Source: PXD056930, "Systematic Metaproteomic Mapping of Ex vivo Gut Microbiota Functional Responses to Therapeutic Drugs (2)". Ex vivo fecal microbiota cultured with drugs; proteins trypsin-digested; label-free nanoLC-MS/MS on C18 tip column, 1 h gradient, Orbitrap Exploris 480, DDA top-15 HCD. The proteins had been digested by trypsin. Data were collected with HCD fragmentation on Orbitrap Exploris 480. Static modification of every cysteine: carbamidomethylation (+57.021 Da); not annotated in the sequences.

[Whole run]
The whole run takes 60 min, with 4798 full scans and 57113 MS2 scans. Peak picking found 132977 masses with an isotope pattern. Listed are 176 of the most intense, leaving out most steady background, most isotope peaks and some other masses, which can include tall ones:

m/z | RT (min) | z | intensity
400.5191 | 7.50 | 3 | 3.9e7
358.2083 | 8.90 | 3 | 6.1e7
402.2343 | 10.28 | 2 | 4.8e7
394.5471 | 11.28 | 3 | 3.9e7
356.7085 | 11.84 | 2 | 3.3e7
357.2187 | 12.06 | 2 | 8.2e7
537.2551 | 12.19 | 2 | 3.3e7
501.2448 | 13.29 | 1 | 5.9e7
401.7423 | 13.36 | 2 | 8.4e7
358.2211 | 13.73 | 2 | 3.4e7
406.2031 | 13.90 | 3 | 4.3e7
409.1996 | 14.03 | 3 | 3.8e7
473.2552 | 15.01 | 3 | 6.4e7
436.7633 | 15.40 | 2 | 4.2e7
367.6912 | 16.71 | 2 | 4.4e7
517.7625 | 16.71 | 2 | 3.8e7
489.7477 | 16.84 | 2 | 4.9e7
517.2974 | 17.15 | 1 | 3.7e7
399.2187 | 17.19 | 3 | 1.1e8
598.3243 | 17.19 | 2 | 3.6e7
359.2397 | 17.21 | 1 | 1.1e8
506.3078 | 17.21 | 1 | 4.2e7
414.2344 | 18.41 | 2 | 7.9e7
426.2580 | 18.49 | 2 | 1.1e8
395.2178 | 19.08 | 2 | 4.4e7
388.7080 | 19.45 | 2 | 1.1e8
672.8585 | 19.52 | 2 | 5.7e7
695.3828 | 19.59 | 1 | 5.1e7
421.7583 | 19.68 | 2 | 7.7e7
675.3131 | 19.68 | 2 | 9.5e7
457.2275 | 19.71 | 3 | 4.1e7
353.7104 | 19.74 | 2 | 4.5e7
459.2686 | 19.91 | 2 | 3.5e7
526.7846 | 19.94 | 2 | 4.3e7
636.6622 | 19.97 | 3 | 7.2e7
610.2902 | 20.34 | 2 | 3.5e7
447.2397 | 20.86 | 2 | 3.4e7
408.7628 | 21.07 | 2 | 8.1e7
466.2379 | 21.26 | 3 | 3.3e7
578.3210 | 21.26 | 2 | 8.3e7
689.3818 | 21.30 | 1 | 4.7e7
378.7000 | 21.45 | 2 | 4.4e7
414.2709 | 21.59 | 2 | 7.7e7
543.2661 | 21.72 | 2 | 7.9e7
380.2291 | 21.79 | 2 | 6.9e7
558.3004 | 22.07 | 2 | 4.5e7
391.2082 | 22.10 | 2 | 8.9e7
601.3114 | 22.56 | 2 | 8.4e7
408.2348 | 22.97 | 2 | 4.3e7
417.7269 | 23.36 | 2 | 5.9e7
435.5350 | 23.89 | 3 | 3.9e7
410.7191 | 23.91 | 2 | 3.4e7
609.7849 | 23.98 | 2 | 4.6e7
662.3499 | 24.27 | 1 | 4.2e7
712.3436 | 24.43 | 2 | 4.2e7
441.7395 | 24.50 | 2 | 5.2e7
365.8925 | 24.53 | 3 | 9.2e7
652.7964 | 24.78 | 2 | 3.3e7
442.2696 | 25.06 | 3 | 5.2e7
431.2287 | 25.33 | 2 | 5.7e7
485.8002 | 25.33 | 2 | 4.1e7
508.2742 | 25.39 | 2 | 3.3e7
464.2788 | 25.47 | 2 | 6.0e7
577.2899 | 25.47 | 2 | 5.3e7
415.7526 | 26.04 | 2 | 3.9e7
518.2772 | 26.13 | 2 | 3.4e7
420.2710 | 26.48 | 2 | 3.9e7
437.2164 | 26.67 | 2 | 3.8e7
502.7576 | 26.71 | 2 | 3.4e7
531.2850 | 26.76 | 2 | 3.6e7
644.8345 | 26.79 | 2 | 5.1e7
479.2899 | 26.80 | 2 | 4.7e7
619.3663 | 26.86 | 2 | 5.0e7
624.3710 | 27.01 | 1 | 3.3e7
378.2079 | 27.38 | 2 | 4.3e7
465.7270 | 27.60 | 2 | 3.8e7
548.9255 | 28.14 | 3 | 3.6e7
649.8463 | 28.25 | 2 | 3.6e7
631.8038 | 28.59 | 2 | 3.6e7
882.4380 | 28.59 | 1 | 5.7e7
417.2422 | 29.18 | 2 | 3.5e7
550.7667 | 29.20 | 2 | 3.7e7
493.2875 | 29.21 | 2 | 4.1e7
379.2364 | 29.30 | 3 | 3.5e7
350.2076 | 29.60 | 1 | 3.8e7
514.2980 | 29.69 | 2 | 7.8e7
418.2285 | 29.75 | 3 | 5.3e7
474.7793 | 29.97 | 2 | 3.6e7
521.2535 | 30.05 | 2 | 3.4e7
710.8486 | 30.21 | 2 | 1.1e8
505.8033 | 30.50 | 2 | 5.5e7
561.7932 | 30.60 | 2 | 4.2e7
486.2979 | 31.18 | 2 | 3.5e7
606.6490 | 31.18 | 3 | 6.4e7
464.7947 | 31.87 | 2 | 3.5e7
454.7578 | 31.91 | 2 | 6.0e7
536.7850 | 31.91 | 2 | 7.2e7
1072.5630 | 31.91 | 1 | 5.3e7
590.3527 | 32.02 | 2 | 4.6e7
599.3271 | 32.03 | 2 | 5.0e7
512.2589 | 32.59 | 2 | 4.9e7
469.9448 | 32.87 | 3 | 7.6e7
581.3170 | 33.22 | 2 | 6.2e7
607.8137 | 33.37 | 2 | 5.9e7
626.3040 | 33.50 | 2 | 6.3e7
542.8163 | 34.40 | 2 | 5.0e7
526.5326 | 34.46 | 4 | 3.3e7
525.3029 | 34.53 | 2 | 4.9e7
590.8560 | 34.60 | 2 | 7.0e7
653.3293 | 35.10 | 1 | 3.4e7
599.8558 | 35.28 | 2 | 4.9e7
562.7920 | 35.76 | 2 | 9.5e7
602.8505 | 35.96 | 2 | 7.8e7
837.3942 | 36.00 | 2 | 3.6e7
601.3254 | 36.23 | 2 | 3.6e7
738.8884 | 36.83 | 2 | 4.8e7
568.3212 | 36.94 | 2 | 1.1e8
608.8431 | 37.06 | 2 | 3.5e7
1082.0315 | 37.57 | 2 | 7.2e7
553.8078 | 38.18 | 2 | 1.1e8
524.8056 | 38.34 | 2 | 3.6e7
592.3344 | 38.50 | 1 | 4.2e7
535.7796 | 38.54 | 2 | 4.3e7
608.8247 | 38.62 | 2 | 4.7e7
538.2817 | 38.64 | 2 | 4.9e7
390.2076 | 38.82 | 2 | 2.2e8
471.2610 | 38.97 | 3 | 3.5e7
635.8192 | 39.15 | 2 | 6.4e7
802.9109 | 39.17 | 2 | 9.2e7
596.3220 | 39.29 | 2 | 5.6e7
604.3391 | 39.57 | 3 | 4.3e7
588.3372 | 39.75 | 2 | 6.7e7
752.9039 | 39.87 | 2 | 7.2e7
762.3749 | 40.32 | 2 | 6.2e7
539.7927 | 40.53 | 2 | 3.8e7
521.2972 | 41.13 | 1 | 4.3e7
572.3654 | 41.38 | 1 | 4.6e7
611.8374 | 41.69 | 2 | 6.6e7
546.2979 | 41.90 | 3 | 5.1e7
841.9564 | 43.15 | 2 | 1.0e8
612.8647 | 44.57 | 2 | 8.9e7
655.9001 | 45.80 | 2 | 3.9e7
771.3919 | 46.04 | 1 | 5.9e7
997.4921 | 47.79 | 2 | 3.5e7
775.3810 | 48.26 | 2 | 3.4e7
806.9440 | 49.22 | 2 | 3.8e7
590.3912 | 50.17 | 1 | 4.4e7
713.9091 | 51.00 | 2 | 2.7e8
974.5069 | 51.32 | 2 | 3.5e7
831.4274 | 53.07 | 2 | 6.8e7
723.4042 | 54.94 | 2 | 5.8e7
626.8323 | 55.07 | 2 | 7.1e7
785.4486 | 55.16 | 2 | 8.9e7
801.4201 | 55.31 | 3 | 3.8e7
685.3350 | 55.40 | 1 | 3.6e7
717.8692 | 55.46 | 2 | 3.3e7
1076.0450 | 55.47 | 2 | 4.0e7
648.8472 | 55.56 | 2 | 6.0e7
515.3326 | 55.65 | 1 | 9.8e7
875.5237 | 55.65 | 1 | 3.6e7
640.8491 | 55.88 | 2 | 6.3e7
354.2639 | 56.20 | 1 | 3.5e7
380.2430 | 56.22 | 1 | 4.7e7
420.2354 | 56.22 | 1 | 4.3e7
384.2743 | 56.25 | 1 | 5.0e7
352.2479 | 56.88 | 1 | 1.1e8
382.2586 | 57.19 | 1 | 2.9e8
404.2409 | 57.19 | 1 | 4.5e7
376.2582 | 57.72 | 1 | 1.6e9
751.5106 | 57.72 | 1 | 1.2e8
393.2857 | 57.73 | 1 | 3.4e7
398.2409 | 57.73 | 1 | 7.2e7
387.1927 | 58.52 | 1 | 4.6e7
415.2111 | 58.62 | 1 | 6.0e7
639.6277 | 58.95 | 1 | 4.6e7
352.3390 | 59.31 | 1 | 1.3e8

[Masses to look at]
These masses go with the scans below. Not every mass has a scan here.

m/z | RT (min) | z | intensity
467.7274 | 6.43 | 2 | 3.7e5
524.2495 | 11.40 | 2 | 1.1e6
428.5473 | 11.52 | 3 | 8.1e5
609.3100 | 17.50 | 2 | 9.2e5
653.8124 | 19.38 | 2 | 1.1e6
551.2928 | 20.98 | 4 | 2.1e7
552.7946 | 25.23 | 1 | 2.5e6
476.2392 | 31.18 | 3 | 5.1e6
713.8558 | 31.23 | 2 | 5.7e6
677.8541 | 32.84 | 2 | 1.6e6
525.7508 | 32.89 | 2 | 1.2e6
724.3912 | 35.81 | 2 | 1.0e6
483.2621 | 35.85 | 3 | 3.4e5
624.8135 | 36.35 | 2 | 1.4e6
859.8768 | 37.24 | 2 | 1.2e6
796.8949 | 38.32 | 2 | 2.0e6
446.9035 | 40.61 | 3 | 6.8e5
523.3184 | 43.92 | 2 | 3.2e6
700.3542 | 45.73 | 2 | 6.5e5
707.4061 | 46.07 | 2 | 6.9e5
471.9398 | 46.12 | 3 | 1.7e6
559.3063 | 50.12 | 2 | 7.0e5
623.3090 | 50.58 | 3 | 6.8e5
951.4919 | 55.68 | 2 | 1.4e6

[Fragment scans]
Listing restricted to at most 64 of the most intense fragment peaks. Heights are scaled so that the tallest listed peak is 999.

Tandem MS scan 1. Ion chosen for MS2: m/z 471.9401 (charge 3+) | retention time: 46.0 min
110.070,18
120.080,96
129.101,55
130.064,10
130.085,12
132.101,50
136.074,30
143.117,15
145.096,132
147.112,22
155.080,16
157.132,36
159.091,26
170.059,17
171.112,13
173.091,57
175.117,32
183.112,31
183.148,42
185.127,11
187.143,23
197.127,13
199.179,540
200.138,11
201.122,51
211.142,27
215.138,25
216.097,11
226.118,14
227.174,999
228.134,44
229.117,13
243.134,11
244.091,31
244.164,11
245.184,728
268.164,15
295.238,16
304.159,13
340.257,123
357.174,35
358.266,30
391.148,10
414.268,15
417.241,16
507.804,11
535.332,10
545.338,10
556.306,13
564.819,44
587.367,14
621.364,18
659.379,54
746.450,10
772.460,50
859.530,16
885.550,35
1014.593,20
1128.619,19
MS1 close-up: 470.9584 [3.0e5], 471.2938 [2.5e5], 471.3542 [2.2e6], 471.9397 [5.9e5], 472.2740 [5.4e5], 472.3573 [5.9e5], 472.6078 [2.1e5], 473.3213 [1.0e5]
Sequences that fit:
- TAINELINKLER, probability 90%
Peak labels: 145.096 a2, 173.091 b2, 659.379 y5, 772.460 y6, 564.819 y9 2+, 885.550 y7, 175.117 y1, 1014.593 y8, 1128.619 y9, 621.364 y10 2+, 417.241 y3, 155.080 b2-H2O, 268.164 b3-H2O, 304.159 y2, 556.306 y9-NH3 2+, 507.804 y8 2+, 545.338 y4

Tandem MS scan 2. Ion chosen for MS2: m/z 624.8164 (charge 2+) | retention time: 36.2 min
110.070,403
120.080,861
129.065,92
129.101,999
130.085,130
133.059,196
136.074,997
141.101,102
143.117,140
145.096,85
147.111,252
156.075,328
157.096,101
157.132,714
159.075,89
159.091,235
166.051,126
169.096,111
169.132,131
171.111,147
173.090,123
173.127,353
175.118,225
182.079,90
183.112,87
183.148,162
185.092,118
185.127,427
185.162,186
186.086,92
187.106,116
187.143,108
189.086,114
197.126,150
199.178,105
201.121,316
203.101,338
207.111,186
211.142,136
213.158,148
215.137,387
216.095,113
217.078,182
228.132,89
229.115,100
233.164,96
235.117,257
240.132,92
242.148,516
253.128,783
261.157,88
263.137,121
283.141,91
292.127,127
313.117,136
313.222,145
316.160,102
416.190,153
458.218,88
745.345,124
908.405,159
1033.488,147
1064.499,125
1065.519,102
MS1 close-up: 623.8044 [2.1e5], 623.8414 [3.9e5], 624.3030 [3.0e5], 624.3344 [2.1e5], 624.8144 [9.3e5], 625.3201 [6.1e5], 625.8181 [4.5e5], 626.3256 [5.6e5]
Sequences that fit:
- ALGVYSEIYPH, probability 99%
Peak labels: 136.074 imm(Y), 253.128 y2, 157.132 a2, 242.148 b3, 185.127 b2, 110.070 imm(H), 156.075 y1, 235.117 y2-H2O, 908.405 y7, 416.190 y3, 1064.499 y9, 745.345 y6

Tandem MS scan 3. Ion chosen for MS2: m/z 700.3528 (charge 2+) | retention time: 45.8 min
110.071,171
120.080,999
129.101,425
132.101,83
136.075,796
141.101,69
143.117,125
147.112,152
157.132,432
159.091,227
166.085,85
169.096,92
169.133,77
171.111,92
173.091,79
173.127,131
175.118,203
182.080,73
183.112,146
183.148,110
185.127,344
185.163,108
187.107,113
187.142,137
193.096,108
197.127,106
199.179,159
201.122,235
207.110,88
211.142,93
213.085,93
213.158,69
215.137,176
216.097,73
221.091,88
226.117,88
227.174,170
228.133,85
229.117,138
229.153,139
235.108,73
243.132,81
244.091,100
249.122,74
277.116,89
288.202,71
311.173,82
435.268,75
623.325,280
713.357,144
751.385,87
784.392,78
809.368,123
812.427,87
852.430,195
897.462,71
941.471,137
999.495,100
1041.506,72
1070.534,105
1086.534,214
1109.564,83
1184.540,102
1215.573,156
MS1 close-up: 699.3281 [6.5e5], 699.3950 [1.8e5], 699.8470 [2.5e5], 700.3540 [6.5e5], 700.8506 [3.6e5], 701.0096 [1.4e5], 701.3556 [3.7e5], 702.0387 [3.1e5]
Sequences that fit:
- ALESFTQPFGFR, probability 99%
Peak labels: 120.080 imm(F), 157.132 a2, 185.127 b2, 623.325 y5, 1086.534 y9, 175.118 y1, 852.430 y7, 1215.573 y10, 999.495 y8, 751.385 y6

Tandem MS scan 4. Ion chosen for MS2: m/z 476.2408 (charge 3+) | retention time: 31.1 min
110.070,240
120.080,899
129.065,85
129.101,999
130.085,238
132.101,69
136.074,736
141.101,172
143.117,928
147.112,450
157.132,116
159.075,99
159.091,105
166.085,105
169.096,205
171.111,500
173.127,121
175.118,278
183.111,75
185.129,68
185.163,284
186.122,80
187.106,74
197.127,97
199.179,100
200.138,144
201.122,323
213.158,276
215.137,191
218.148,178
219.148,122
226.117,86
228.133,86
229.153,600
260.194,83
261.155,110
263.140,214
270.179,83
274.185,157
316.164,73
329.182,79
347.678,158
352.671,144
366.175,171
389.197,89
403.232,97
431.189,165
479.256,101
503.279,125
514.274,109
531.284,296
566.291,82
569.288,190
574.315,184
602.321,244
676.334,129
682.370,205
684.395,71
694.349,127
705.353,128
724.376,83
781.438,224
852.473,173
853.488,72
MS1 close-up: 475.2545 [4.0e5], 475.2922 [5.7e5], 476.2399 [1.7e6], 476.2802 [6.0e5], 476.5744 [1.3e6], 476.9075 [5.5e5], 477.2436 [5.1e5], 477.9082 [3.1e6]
Sequences that fit:
- DIHLSQMAQEVR, probability 99%
Peak labels: 201.122 a2, 531.284 y4, 175.118 y1, 602.321 y5, 110.070 imm(H), 366.175 b3, 347.678 b6 2+, 274.185 y2, 676.334 b6-H2O, 694.349 b6, 479.256 b4, 403.232 y3, 566.291 b5

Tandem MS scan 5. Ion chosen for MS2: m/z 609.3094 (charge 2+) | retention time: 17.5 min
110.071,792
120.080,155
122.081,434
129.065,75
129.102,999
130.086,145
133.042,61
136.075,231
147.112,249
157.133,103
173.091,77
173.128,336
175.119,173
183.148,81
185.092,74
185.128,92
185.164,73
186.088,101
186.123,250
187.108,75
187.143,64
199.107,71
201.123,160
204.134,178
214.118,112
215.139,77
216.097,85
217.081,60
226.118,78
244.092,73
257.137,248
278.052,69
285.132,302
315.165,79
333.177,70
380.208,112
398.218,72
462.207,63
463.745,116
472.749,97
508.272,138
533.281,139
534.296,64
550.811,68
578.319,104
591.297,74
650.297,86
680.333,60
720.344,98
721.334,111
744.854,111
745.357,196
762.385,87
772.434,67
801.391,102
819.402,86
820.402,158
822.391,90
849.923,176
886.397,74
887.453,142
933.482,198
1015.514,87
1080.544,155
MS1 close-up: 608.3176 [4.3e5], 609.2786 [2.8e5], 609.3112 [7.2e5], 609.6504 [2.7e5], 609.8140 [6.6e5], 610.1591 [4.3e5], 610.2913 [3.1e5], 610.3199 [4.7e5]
Sequences that fit:
- HFIVASTEEGK, probability 99%
Peak labels: 129.102 y1-H2O, 110.071 imm(H), 285.132 b2, 186.123 y2-H2O, 147.112 y1, 257.137 a2, 933.482 y9, 204.134 y2, 820.402 y8, 120.080 imm(F), 1080.544 y10, 130.086 y1-NH3, 380.208 b3-H2O, 721.334 y7, 650.297 y6, 315.165 y3-H2O, 187.108 y2-NH3, 398.218 b3, 333.177 y3

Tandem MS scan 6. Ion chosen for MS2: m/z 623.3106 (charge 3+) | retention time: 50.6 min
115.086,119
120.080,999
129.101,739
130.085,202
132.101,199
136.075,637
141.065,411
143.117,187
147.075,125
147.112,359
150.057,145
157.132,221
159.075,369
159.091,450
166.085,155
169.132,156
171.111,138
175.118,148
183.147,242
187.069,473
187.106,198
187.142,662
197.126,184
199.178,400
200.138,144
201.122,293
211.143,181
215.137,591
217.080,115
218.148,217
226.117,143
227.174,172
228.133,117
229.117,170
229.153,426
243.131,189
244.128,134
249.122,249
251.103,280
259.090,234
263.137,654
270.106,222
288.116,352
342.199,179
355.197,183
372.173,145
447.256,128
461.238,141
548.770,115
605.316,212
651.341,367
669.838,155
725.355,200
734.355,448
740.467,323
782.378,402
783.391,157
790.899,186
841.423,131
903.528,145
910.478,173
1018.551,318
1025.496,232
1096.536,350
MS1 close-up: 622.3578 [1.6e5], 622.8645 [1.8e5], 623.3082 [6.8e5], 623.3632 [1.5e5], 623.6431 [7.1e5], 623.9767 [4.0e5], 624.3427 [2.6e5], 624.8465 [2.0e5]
Sequences that fit:
- ADTLEELADKMGFTGAAK, probability 99%
Peak labels: 120.080 imm(F), 129.101 y1-H2O, 187.069 b2, 734.355 y14 2+, 782.378 y8, 159.075 a2, 651.341 y7, 147.112 y1, 288.116 b3, 1096.536 y11, 201.122 y2-NH3, 1025.496 y10, 270.106 b3-H2O, 218.148 y2, 605.316 y12 2+, 130.085 y1-NH3, 725.355 y14-H2O 2+, 790.899 y15 2+, 910.478 y9, 669.838 y13 2+, 372.173 internal-LEE, 200.138 y2-H2O, 841.423 y16 2+, 447.256 y5, 548.770 y11 2+

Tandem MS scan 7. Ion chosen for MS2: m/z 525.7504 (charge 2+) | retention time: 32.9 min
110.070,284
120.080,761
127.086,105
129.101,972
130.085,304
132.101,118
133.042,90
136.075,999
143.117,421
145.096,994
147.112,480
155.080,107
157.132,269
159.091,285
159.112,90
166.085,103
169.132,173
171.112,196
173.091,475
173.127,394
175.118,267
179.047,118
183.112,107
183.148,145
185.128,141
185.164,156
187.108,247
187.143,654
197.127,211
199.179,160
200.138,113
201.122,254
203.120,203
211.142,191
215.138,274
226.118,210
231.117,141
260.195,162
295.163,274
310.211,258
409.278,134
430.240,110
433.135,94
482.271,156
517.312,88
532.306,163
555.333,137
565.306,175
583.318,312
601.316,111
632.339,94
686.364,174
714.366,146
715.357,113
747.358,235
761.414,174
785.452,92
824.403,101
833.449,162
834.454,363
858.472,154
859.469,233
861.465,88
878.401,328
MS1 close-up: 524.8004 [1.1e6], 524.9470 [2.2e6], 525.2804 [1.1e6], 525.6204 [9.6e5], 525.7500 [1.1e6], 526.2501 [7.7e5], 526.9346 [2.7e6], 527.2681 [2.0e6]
Sequences that fit:
- TAMDDAWLK, probability 99%
Peak labels: 145.096 a2, 129.101 y1-H2O, 147.112 y1, 173.091 b2, 878.401 y7, 130.085 y1-NH3, 159.091 imm(W), 747.358 y6, 260.195 y2, 155.080 b2-H2O, 433.135 internal-AMDD, 632.339 y5, 517.312 y4

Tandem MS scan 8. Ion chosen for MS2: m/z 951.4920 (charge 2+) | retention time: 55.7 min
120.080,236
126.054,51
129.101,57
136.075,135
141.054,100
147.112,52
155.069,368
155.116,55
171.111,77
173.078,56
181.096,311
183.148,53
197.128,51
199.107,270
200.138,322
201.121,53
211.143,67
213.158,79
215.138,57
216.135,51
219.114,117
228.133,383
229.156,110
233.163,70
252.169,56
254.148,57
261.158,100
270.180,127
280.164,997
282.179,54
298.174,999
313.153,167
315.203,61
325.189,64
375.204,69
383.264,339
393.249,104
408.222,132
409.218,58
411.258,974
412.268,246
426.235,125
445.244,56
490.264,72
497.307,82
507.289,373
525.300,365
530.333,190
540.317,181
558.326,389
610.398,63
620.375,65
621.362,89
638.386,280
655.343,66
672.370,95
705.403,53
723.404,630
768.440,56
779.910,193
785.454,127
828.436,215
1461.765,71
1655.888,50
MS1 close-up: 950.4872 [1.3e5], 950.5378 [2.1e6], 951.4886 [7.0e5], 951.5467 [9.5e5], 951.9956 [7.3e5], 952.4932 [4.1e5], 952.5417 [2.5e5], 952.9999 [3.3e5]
Sequences that fit: unknown

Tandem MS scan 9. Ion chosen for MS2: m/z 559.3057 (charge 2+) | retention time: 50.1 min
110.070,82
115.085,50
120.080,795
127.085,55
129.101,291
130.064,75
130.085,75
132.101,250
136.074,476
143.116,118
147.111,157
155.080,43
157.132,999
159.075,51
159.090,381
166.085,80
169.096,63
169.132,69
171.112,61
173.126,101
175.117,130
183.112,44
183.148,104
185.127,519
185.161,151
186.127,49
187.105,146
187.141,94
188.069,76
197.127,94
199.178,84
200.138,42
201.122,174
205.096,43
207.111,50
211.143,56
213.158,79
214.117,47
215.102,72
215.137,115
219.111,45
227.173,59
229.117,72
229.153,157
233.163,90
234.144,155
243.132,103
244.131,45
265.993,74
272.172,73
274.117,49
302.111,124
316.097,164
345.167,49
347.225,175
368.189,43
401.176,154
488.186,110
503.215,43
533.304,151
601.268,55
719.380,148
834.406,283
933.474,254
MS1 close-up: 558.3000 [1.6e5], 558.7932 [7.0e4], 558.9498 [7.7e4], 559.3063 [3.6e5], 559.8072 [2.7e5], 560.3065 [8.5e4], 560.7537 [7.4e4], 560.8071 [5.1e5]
Sequences that fit:
- ALVDWWLSK, probability 99%
Peak labels: 157.132 a2, 185.127 b2, 159.090 imm(W), 129.101 y1-H2O, 834.406 y6, 933.474 y7, 347.225 y3, 147.111 y1, 234.144 y2, 401.176 internal-VDW, 533.304 y4, 719.380 y5, 488.186 internal-DWW, 130.085 y1-NH3, 601.268 internal-DWWL

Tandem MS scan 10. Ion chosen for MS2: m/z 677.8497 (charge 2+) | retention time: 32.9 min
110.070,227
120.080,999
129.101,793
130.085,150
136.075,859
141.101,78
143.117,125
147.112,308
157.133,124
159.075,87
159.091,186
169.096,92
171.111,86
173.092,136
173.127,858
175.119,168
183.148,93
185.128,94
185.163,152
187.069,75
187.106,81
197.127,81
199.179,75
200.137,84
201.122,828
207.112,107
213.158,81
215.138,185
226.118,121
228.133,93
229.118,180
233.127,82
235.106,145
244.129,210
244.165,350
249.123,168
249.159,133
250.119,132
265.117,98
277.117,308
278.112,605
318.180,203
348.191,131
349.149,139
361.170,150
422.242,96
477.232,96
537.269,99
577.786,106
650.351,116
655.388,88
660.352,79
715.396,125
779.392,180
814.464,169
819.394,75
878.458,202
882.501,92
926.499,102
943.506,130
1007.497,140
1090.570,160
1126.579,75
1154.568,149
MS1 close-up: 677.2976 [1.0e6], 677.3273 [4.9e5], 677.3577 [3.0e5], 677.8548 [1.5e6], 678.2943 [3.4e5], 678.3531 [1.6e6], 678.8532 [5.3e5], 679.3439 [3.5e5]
Sequences that fit:
- SLFEVEIDKM[Oxidation]K, probability 99%
Peak labels: 120.080 imm(F), 173.127 a2, 201.122 b2, 129.101 y1-H2O, 277.117 y2-NH3, 147.112 y1, 878.458 y7, 779.392 y6, 814.464 y7-CH4SO, 1090.570 y9-CH4SO, 130.085 y1-NH3, 1154.568 y9, 1007.497 y8, 348.191 b3, 943.506 y8-CH4SO, 715.396 y6-CH4SO, 650.351 y5, 577.786 y9 2+, 537.269 y4, 477.232 b4, 422.242 y3

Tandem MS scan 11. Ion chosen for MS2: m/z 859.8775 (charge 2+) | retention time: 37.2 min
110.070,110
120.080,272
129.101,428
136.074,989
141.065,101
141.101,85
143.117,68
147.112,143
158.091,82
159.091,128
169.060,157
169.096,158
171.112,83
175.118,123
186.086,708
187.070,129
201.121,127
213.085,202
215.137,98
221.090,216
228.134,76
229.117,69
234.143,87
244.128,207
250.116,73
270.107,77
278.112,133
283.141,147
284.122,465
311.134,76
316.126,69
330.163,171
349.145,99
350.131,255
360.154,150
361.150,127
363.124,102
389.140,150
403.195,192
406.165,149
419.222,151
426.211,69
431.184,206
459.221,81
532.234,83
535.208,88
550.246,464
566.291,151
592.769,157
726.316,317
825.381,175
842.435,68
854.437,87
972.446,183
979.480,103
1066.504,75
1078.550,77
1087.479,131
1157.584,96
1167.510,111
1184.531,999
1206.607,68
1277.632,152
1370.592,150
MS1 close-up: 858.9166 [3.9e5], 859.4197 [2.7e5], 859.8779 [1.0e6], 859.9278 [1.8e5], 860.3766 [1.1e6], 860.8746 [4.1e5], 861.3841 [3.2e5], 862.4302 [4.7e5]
Sequences that fit:
- ANYGEPDFVCFNASK, probability 99%
Peak labels: 1184.531 y10, 136.074 imm(Y), 186.086 b2, 284.122 internal-GEP, 129.101 y1-H2O, 726.316 y6, 120.080 imm(F), 350.131 internal-YGE, 221.090 internal-YG, 213.085 internal-PD, 972.446 y8, 825.381 y7, 169.060 b2-NH3, 592.769 y10 2+, 419.222 y4, 566.291 y5, 389.140 b4-NH3, 1370.592 y12, 360.154 internal-PDF, 406.165 b4, 147.112 y1, 278.112 internal-NY, 1087.479 y9, 187.070 internal-GE, 1167.510 y10-NH3, 349.145 b3, 535.208 b5, 234.143 y2, 158.091 a2, 459.221 internal-PDFV, 250.116 internal-NY-CO

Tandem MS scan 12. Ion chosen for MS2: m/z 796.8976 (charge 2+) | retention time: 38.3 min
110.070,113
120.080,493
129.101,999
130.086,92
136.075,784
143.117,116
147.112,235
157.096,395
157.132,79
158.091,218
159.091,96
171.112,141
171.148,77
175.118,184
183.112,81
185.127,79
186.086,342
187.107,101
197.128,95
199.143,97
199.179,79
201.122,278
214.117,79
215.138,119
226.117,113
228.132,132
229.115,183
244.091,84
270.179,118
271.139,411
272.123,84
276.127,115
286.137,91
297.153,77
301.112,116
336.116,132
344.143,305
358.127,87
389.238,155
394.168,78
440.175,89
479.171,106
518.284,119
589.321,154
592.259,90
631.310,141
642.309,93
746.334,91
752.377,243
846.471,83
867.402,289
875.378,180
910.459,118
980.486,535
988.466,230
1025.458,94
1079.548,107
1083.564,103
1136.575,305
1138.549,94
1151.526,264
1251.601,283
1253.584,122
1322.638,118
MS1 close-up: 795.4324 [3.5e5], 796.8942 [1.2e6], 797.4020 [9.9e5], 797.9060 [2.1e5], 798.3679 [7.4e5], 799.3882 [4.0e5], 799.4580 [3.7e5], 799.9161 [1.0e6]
Sequences that fit:
- GVNADGVIDYAELEK, probability 99%
Peak labels: 129.101 a2, 136.075 imm(Y), 980.486 y8, 271.139 b3, 157.096 b2, 186.086 internal-NA, 1136.575 y10, 867.402 y7, 1251.601 y11, 201.122 internal-ID-CO, 752.377 y6, 147.112 y1, 158.091 internal-NA-CO, 229.115 internal-ID, 389.238 y3, 589.321 y5, 518.284 y4, 270.179 internal-GVI, 1322.638 y12, 301.112 internal-NAD, 1079.548 y9, 479.171 internal-DYAE, 130.086 y1-NH3, 440.175 b5-NH3, 244.091 internal-ADG, 272.123 internal-DGV, 214.117 internal-VN

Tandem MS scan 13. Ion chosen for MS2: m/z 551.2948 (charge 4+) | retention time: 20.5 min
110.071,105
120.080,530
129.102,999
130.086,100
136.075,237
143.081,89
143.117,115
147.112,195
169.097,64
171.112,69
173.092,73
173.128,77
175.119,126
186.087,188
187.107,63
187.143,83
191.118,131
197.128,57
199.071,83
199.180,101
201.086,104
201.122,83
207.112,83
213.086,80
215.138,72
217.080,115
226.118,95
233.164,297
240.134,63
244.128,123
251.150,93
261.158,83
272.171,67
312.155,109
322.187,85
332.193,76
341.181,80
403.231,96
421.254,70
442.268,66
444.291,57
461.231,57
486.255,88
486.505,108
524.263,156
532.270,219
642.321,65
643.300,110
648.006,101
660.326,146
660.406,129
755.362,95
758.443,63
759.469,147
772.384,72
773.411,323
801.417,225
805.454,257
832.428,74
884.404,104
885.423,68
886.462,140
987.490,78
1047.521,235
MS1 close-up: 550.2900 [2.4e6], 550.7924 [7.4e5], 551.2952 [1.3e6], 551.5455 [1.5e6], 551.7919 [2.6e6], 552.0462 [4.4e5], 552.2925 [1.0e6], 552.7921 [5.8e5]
Sequences that fit:
- IFPDKPVTEKPAE[Methyl]TRMGSGK, probability 20%
- IFPDKPVTEKPAETR[Methyl]MGSGK, probability 20%
The site of the modification is ambiguous.
Peak labels (top candidate): 129.102 y1-H2O, 120.080 imm(F), 233.164 a2, 1047.521 y10, 801.417 y15 2+, 147.112 y1, 524.263 y10 2+, 312.155 internal-PAE[Methyl], 486.505 y18 4+ M+1, 648.006 y18 3+, 130.086 y1-NH3, 486.255 y18 4+, 261.158 b2, 341.181 b6-NH3 2+, 187.107 y2-NH3

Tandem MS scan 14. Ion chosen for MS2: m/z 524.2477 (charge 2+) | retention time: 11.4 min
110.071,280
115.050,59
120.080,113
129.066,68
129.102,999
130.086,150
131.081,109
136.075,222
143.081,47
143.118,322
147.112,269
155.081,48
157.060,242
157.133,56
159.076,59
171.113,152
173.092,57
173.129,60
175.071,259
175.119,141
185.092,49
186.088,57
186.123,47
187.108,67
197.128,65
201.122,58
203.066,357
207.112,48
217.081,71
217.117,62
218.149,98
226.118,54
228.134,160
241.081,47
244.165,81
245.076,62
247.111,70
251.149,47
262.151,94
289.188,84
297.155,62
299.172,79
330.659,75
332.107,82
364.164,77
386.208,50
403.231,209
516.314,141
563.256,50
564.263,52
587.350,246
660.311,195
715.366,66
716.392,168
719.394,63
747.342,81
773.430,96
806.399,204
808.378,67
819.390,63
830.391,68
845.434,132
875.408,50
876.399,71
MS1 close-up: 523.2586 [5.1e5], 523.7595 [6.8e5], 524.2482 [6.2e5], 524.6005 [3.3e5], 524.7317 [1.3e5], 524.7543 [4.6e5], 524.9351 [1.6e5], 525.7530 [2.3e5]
Sequences that fit:
- SDEEAINAAK, probability 90%
Peak labels: 129.102 y1-H2O, 203.066 b2, 147.112 y1, 175.071 a2, 587.350 y6, 403.231 y4, 716.392 y7, 130.086 y1-NH3, 516.314 y5, 845.434 y8, 218.149 y2, 289.188 y3, 332.107 b3, 299.172 internal-AIN, 201.122 y2-NH3

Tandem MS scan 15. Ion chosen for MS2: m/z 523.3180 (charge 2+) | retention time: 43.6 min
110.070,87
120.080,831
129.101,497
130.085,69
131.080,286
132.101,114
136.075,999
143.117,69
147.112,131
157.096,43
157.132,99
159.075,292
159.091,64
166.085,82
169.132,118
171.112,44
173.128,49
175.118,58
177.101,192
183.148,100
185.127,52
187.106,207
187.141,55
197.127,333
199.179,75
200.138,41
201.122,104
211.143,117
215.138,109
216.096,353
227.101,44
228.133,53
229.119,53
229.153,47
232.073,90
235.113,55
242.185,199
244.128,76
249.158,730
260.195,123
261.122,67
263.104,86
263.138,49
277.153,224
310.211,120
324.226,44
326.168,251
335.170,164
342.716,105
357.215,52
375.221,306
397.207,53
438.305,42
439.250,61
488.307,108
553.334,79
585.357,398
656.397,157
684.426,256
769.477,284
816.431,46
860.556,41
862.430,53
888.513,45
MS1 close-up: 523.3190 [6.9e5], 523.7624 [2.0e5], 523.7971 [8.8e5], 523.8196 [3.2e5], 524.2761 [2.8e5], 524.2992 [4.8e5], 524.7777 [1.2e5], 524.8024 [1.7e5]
Sequences that fit:
- YILAPLDLK, probability 99%
Peak labels: 136.075 imm(Y), 249.158 a2, 129.101 y1-H2O, 585.357 y5, 375.221 y3, 769.477 y7, 326.168 internal-PLD, 277.153 b2, 242.185 y2-H2O, 656.397 y6, 147.112 y1, 260.195 y2, 488.307 y4, 130.085 y1-NH3, 439.250 internal-PLDL, 397.207 internal-APLD, 357.215 y3-H2O

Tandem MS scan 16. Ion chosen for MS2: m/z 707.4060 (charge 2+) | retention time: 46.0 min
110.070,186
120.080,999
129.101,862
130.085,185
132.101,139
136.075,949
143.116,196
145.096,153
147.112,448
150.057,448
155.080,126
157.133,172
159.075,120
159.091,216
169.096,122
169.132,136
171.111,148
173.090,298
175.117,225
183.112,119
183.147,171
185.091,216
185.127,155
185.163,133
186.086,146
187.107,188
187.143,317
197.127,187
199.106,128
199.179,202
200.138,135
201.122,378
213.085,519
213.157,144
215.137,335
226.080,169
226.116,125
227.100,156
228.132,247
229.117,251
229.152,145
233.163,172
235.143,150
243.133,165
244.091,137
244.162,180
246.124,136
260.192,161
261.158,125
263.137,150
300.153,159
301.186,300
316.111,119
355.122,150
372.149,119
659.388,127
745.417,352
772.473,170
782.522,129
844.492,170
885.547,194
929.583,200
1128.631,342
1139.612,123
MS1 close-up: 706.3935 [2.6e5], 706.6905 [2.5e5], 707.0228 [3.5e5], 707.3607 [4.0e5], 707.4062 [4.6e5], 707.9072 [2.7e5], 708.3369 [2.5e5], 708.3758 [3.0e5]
Same neutral mass as scan 1, in a different charge state and at about the same time. The peaks in common include that scan's b2, y1, y5, y6, y7 and y9.
Sequences that fit:
- TAINELINKLER, probability 75%
Peak labels: 1128.631 y9, 173.090 b2, 175.117 y1, 885.547 y7, 772.473 y6, 145.096 a2, 659.388 y5, 155.080 b2-H2O

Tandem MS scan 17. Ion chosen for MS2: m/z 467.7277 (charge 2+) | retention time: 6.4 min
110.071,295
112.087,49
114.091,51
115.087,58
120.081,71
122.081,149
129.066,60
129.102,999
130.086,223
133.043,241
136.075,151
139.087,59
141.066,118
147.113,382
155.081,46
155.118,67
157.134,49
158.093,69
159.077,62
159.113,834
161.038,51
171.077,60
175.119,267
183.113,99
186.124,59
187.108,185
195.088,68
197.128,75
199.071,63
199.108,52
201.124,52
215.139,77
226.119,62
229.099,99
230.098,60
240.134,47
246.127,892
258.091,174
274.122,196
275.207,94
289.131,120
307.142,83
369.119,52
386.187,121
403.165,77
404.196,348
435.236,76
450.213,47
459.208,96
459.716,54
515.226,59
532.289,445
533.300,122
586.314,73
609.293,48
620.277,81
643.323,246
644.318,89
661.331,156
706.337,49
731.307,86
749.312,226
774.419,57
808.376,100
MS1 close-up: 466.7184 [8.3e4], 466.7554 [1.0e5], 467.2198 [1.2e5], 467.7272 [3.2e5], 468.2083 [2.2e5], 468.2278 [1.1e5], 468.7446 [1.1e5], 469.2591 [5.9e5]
Sequences that fit:
- CLEPCKK, probability 99%
Peak labels: 129.102 y1-H2O, 246.127 a2, 532.289 y4, 147.113 y1, 643.323 y5-H2O, 133.043 a1, 130.086 y1-NH3, 274.122 b2, 661.331 y5, 386.187 internal-PCK, 459.208 prec-NH3 2+, 275.207 y2, 403.165 b3, 435.236 y3, 515.226 internal-EPCK, 774.419 y6

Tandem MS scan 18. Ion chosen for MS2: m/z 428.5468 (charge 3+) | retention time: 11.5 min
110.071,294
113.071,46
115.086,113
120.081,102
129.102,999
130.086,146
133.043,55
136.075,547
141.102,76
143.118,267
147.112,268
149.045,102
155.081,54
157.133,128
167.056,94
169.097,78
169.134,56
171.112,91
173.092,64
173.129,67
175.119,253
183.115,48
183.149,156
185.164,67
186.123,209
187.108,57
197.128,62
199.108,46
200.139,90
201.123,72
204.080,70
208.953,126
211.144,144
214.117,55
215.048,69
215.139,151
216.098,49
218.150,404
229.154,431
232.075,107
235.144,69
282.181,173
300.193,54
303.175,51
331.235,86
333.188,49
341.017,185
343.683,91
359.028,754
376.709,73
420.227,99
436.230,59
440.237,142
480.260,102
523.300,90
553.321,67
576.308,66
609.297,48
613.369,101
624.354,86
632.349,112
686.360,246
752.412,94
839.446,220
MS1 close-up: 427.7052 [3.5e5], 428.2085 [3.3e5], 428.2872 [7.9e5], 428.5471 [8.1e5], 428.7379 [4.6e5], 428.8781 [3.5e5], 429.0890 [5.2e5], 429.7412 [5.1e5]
Sequences that fit:
- ACNVSGAAIHQR, probability 99%
Peak labels: 110.071 imm(H), 175.119 y1, 839.446 y8, 440.237 y3, 232.075 b2, 420.227 y8 2+, 752.412 y7, 624.354 y5, 376.709 y7 2+, 204.080 a2, 553.321 y4, 133.043 imm(C(cam)), 303.175 y2

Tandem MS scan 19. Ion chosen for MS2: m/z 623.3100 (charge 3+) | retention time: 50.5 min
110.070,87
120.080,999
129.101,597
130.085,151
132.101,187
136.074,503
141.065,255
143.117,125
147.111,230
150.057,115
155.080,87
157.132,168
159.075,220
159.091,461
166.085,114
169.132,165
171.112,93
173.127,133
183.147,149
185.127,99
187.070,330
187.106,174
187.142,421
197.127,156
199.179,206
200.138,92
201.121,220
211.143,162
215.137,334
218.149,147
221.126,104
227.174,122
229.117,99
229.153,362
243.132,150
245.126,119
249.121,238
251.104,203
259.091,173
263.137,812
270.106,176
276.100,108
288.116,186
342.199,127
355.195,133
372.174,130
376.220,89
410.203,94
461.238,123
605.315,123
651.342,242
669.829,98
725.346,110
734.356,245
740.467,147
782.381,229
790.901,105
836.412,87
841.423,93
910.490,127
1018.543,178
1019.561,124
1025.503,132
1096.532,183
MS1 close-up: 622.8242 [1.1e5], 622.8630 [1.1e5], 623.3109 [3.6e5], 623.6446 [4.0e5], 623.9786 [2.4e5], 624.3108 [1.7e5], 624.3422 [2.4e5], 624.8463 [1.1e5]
Same precursor as scan 6 and at about the same time. Shared peaks include that scan's y9, y10, y11, y12 2+, y13 2+, y14 2+, y15 2+ and y16 2+.
Sequences that fit:
- ADTLEELADKMGFTGAAK, probability 99%
Peak labels: 120.080 imm(F), 129.101 y1-H2O, 187.070 b2, 734.356 y14 2+, 651.342 y7, 147.111 y1, 782.381 y8, 201.121 y2-NH3, 159.075 a2, 288.116 b3, 1096.532 y11, 270.106 b3-H2O, 130.085 y1-NH3, 218.149 y2, 1025.503 y10, 372.174 internal-LEE, 910.490 y9, 605.315 y12 2+, 725.346 y14-H2O 2+, 790.901 y15 2+, 669.829 y13 2+, 841.423 y16 2+, 200.138 y2-H2O

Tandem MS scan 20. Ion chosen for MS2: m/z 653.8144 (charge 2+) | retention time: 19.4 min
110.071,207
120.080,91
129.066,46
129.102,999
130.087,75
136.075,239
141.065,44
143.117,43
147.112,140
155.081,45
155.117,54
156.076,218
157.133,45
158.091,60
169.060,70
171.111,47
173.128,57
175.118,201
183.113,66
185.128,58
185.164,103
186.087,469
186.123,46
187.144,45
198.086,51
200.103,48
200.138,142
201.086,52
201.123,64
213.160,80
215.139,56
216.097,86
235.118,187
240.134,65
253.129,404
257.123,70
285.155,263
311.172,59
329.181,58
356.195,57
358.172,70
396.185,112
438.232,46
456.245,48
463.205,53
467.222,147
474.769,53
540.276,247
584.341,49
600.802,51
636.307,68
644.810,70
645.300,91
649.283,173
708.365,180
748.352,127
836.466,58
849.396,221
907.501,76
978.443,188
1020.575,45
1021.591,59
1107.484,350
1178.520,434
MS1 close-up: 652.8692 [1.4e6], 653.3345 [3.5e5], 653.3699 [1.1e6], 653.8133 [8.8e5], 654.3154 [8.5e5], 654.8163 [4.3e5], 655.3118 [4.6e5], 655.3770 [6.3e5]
Sequences that fit:
- KAEETVWQCR, probability 99%
Peak labels: 1178.520 y9, 1107.484 y8, 849.396 y6, 175.118 y1, 978.443 y7, 649.283 y4, 200.138 b2, 748.352 y5, 645.300 prec-NH3 2+, 644.810 prec-H2O 2+, 183.113 b2-NH3, 158.091 y1-NH3, 311.172 b3-H2O, 329.181 b3, 463.205 y3

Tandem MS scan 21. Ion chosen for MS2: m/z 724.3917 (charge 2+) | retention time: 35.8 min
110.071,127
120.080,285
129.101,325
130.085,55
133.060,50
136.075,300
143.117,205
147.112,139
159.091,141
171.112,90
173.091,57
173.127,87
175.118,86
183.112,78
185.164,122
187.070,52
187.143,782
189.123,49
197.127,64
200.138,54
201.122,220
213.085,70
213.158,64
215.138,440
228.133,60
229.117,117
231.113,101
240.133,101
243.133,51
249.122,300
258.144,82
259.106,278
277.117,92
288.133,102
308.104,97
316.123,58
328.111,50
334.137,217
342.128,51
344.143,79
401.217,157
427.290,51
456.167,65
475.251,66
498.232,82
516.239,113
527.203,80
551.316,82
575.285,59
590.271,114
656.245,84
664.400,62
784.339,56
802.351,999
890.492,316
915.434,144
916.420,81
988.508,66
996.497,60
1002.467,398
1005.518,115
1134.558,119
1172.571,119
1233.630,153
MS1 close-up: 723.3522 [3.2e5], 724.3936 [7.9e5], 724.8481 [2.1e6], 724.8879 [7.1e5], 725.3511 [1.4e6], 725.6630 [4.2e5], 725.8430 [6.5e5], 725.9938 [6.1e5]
Sequences that fit:
- TIVEDPEIGAIYK, probability 99%
Peak labels: 187.143 a2, 215.138 b2, 129.101 y1-H2O, 890.492 y8, 136.075 imm(Y), 1233.630 y11, 147.112 y1, 1134.558 y10, 1005.518 y9, 551.316 y5, 344.143 internal-VED, 197.127 b2-H2O, 664.400 y6, 130.085 y1-NH3, 342.128 internal-EDP
Likely co-fragmented peptide: EFGISIPDDQAEK, 2+, precursor 724.85. Ions: 277.117 b2, 334.137 b3, 475.251 y4, 590.271 y5, 802.351 y7, 915.434 y8, 1002.467 y9, 1172.571 y11

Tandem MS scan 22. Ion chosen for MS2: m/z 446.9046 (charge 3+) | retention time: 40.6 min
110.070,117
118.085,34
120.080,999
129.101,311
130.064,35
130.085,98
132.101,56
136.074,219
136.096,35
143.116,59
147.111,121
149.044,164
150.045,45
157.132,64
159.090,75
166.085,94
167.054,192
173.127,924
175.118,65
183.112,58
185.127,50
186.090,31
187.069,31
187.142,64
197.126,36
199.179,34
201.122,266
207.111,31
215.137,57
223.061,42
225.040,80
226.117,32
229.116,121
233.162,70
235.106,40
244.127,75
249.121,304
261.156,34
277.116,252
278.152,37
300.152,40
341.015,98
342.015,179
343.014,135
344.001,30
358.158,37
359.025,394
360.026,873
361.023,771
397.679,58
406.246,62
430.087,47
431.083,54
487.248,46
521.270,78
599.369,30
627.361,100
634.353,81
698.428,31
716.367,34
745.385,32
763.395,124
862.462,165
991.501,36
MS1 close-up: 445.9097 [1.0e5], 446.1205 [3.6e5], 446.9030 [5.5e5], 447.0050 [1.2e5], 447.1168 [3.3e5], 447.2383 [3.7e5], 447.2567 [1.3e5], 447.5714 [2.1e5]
Compared with scan 10, this peptide measures about 15.99 Da lighter. The peaks in common include scan 10's b2 and y1. Shifted by that mass: scan 10's y3 to 406.246, y4 to 521.270, y5 to 634.353, y6 to 763.395, y7 to 862.462.
Sequences that fit:
- SLFEVEIDKMK, probability 99%
Peak labels: 120.080 imm(F), 173.127 a2, 129.101 y1-H2O, 201.122 b2, 862.462 y7, 763.395 y6, 147.111 y1, 130.085 y1-NH3, 634.353 y5, 521.270 y4, 406.246 y3, 183.112 b2-H2O, 487.248 y8-H2O 2+, 278.152 y2, 358.158 internal-EVE, 991.501 y8, 745.385 y6-H2O

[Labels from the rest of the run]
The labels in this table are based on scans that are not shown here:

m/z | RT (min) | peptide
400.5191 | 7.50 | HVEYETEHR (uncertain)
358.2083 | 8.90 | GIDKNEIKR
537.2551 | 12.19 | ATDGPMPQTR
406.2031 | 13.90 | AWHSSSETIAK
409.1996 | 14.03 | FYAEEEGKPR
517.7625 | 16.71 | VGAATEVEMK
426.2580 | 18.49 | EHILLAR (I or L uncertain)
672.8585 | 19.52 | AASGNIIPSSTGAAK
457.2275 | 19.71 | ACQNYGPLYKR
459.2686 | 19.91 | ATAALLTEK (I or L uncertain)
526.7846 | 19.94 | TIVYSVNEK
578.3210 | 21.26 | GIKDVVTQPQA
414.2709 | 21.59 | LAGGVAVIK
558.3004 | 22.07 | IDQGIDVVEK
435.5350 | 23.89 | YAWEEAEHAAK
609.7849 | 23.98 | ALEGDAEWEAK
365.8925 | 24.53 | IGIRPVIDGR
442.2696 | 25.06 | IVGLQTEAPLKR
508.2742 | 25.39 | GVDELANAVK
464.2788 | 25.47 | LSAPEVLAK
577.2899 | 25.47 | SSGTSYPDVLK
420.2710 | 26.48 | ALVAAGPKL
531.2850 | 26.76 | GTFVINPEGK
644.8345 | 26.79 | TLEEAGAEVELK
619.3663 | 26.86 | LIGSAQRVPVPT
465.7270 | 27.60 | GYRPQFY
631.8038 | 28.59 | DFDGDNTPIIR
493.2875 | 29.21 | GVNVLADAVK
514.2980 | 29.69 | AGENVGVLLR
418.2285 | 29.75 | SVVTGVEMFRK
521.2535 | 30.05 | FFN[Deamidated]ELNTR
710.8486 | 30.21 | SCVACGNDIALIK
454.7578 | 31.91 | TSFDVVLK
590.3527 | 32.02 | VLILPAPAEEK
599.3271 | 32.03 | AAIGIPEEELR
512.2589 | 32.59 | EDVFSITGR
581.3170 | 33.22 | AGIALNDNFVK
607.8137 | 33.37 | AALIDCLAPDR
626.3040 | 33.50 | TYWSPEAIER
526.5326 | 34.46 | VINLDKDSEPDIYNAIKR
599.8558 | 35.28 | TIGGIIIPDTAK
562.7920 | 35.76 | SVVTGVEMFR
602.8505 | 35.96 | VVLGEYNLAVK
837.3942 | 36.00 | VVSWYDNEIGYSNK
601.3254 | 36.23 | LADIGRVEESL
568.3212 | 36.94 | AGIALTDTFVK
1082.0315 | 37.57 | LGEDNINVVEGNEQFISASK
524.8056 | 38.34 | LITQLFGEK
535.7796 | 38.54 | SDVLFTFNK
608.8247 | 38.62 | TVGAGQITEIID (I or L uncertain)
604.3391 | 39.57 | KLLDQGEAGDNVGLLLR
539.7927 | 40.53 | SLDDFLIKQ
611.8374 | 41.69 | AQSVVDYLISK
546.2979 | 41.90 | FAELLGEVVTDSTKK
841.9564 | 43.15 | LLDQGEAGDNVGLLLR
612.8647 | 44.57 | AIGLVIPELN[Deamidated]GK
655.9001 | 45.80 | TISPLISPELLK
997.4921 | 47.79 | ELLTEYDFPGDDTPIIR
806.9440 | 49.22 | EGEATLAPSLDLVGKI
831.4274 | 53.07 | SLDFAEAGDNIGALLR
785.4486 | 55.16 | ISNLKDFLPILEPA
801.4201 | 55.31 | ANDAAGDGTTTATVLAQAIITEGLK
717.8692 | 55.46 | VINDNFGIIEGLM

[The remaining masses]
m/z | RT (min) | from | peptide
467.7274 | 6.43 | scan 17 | CLEPCKK
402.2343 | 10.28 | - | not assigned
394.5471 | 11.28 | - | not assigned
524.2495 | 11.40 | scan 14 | SDEEAINAAK
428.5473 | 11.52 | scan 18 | ACNVSGAAIHQR
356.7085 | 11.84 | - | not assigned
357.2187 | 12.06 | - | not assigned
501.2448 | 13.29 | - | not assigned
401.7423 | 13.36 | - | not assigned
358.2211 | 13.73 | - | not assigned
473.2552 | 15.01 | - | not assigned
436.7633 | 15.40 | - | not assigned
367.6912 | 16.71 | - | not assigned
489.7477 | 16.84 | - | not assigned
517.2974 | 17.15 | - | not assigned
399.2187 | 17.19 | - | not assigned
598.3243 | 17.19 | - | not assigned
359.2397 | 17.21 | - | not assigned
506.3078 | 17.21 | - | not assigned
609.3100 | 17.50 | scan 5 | HFIVASTEEGK
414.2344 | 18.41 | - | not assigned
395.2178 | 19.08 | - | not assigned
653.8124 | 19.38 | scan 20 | KAEETVWQCR
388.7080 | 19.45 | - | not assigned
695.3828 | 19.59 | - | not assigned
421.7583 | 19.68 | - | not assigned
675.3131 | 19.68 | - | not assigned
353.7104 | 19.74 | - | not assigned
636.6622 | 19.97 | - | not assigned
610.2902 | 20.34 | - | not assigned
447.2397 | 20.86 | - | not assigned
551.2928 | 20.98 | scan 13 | IFPDKPVTEKPAE[Methyl]TRMGSGK (only a guess)
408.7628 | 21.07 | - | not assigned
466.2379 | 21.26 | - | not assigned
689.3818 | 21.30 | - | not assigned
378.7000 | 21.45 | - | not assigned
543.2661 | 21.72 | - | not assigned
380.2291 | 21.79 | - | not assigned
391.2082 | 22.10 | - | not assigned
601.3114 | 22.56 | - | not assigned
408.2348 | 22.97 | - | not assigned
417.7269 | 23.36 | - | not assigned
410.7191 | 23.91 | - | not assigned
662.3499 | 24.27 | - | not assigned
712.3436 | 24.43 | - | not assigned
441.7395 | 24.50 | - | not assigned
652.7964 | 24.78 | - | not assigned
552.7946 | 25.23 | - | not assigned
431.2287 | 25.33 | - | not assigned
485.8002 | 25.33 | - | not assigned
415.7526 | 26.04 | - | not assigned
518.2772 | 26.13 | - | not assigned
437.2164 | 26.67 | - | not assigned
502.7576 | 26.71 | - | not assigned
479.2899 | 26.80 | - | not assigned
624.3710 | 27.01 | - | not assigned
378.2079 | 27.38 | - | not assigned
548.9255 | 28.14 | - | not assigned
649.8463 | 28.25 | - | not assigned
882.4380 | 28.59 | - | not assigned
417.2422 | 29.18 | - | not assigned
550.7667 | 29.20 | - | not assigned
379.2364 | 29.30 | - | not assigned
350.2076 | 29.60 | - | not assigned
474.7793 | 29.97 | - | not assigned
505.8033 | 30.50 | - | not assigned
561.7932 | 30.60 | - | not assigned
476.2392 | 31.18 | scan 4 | DIHLSQMAQEVR
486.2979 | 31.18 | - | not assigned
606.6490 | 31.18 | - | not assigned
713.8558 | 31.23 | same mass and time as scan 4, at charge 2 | DIHLSQMAQEVR
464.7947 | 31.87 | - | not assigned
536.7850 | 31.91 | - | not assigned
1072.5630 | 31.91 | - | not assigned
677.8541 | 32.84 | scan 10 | SLFEVEIDKM[Oxidation]K
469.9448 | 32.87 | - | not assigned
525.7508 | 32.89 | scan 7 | TAMDDAWLK
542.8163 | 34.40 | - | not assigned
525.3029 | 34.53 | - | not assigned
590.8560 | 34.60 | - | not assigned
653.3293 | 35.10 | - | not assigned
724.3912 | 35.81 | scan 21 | TIVEDPEIGAIYK
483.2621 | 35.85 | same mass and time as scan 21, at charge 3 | TIVEDPEIGAIYK
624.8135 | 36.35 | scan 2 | ALGVYSEIYPH
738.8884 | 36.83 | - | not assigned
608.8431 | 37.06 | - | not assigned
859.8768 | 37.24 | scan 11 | ANYGEPDFVCFNASK
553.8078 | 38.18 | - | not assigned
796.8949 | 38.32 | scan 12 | GVNADGVIDYAELEK
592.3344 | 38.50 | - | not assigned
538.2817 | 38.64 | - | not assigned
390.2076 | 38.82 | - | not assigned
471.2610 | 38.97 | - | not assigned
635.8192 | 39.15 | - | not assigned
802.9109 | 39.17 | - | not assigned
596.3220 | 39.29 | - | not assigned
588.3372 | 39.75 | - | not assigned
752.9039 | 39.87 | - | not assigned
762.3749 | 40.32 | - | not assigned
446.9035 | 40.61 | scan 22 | SLFEVEIDKMK
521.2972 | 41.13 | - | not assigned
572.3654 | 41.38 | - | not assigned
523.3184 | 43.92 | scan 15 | YILAPLDLK
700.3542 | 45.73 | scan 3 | ALESFTQPFGFR
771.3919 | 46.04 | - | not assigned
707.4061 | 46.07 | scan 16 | TAINELINKLER (uncertain)
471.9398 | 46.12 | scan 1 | TAINELINKLER
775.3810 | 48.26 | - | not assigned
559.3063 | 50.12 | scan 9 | ALVDWWLSK
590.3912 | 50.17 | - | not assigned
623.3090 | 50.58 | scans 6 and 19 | ADTLEELADKMGFTGAAK
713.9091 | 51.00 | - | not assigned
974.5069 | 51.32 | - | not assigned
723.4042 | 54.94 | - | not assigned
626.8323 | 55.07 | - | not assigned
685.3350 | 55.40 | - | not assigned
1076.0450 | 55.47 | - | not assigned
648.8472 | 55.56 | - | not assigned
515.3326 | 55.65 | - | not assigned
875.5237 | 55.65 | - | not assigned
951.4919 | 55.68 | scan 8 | not assigned
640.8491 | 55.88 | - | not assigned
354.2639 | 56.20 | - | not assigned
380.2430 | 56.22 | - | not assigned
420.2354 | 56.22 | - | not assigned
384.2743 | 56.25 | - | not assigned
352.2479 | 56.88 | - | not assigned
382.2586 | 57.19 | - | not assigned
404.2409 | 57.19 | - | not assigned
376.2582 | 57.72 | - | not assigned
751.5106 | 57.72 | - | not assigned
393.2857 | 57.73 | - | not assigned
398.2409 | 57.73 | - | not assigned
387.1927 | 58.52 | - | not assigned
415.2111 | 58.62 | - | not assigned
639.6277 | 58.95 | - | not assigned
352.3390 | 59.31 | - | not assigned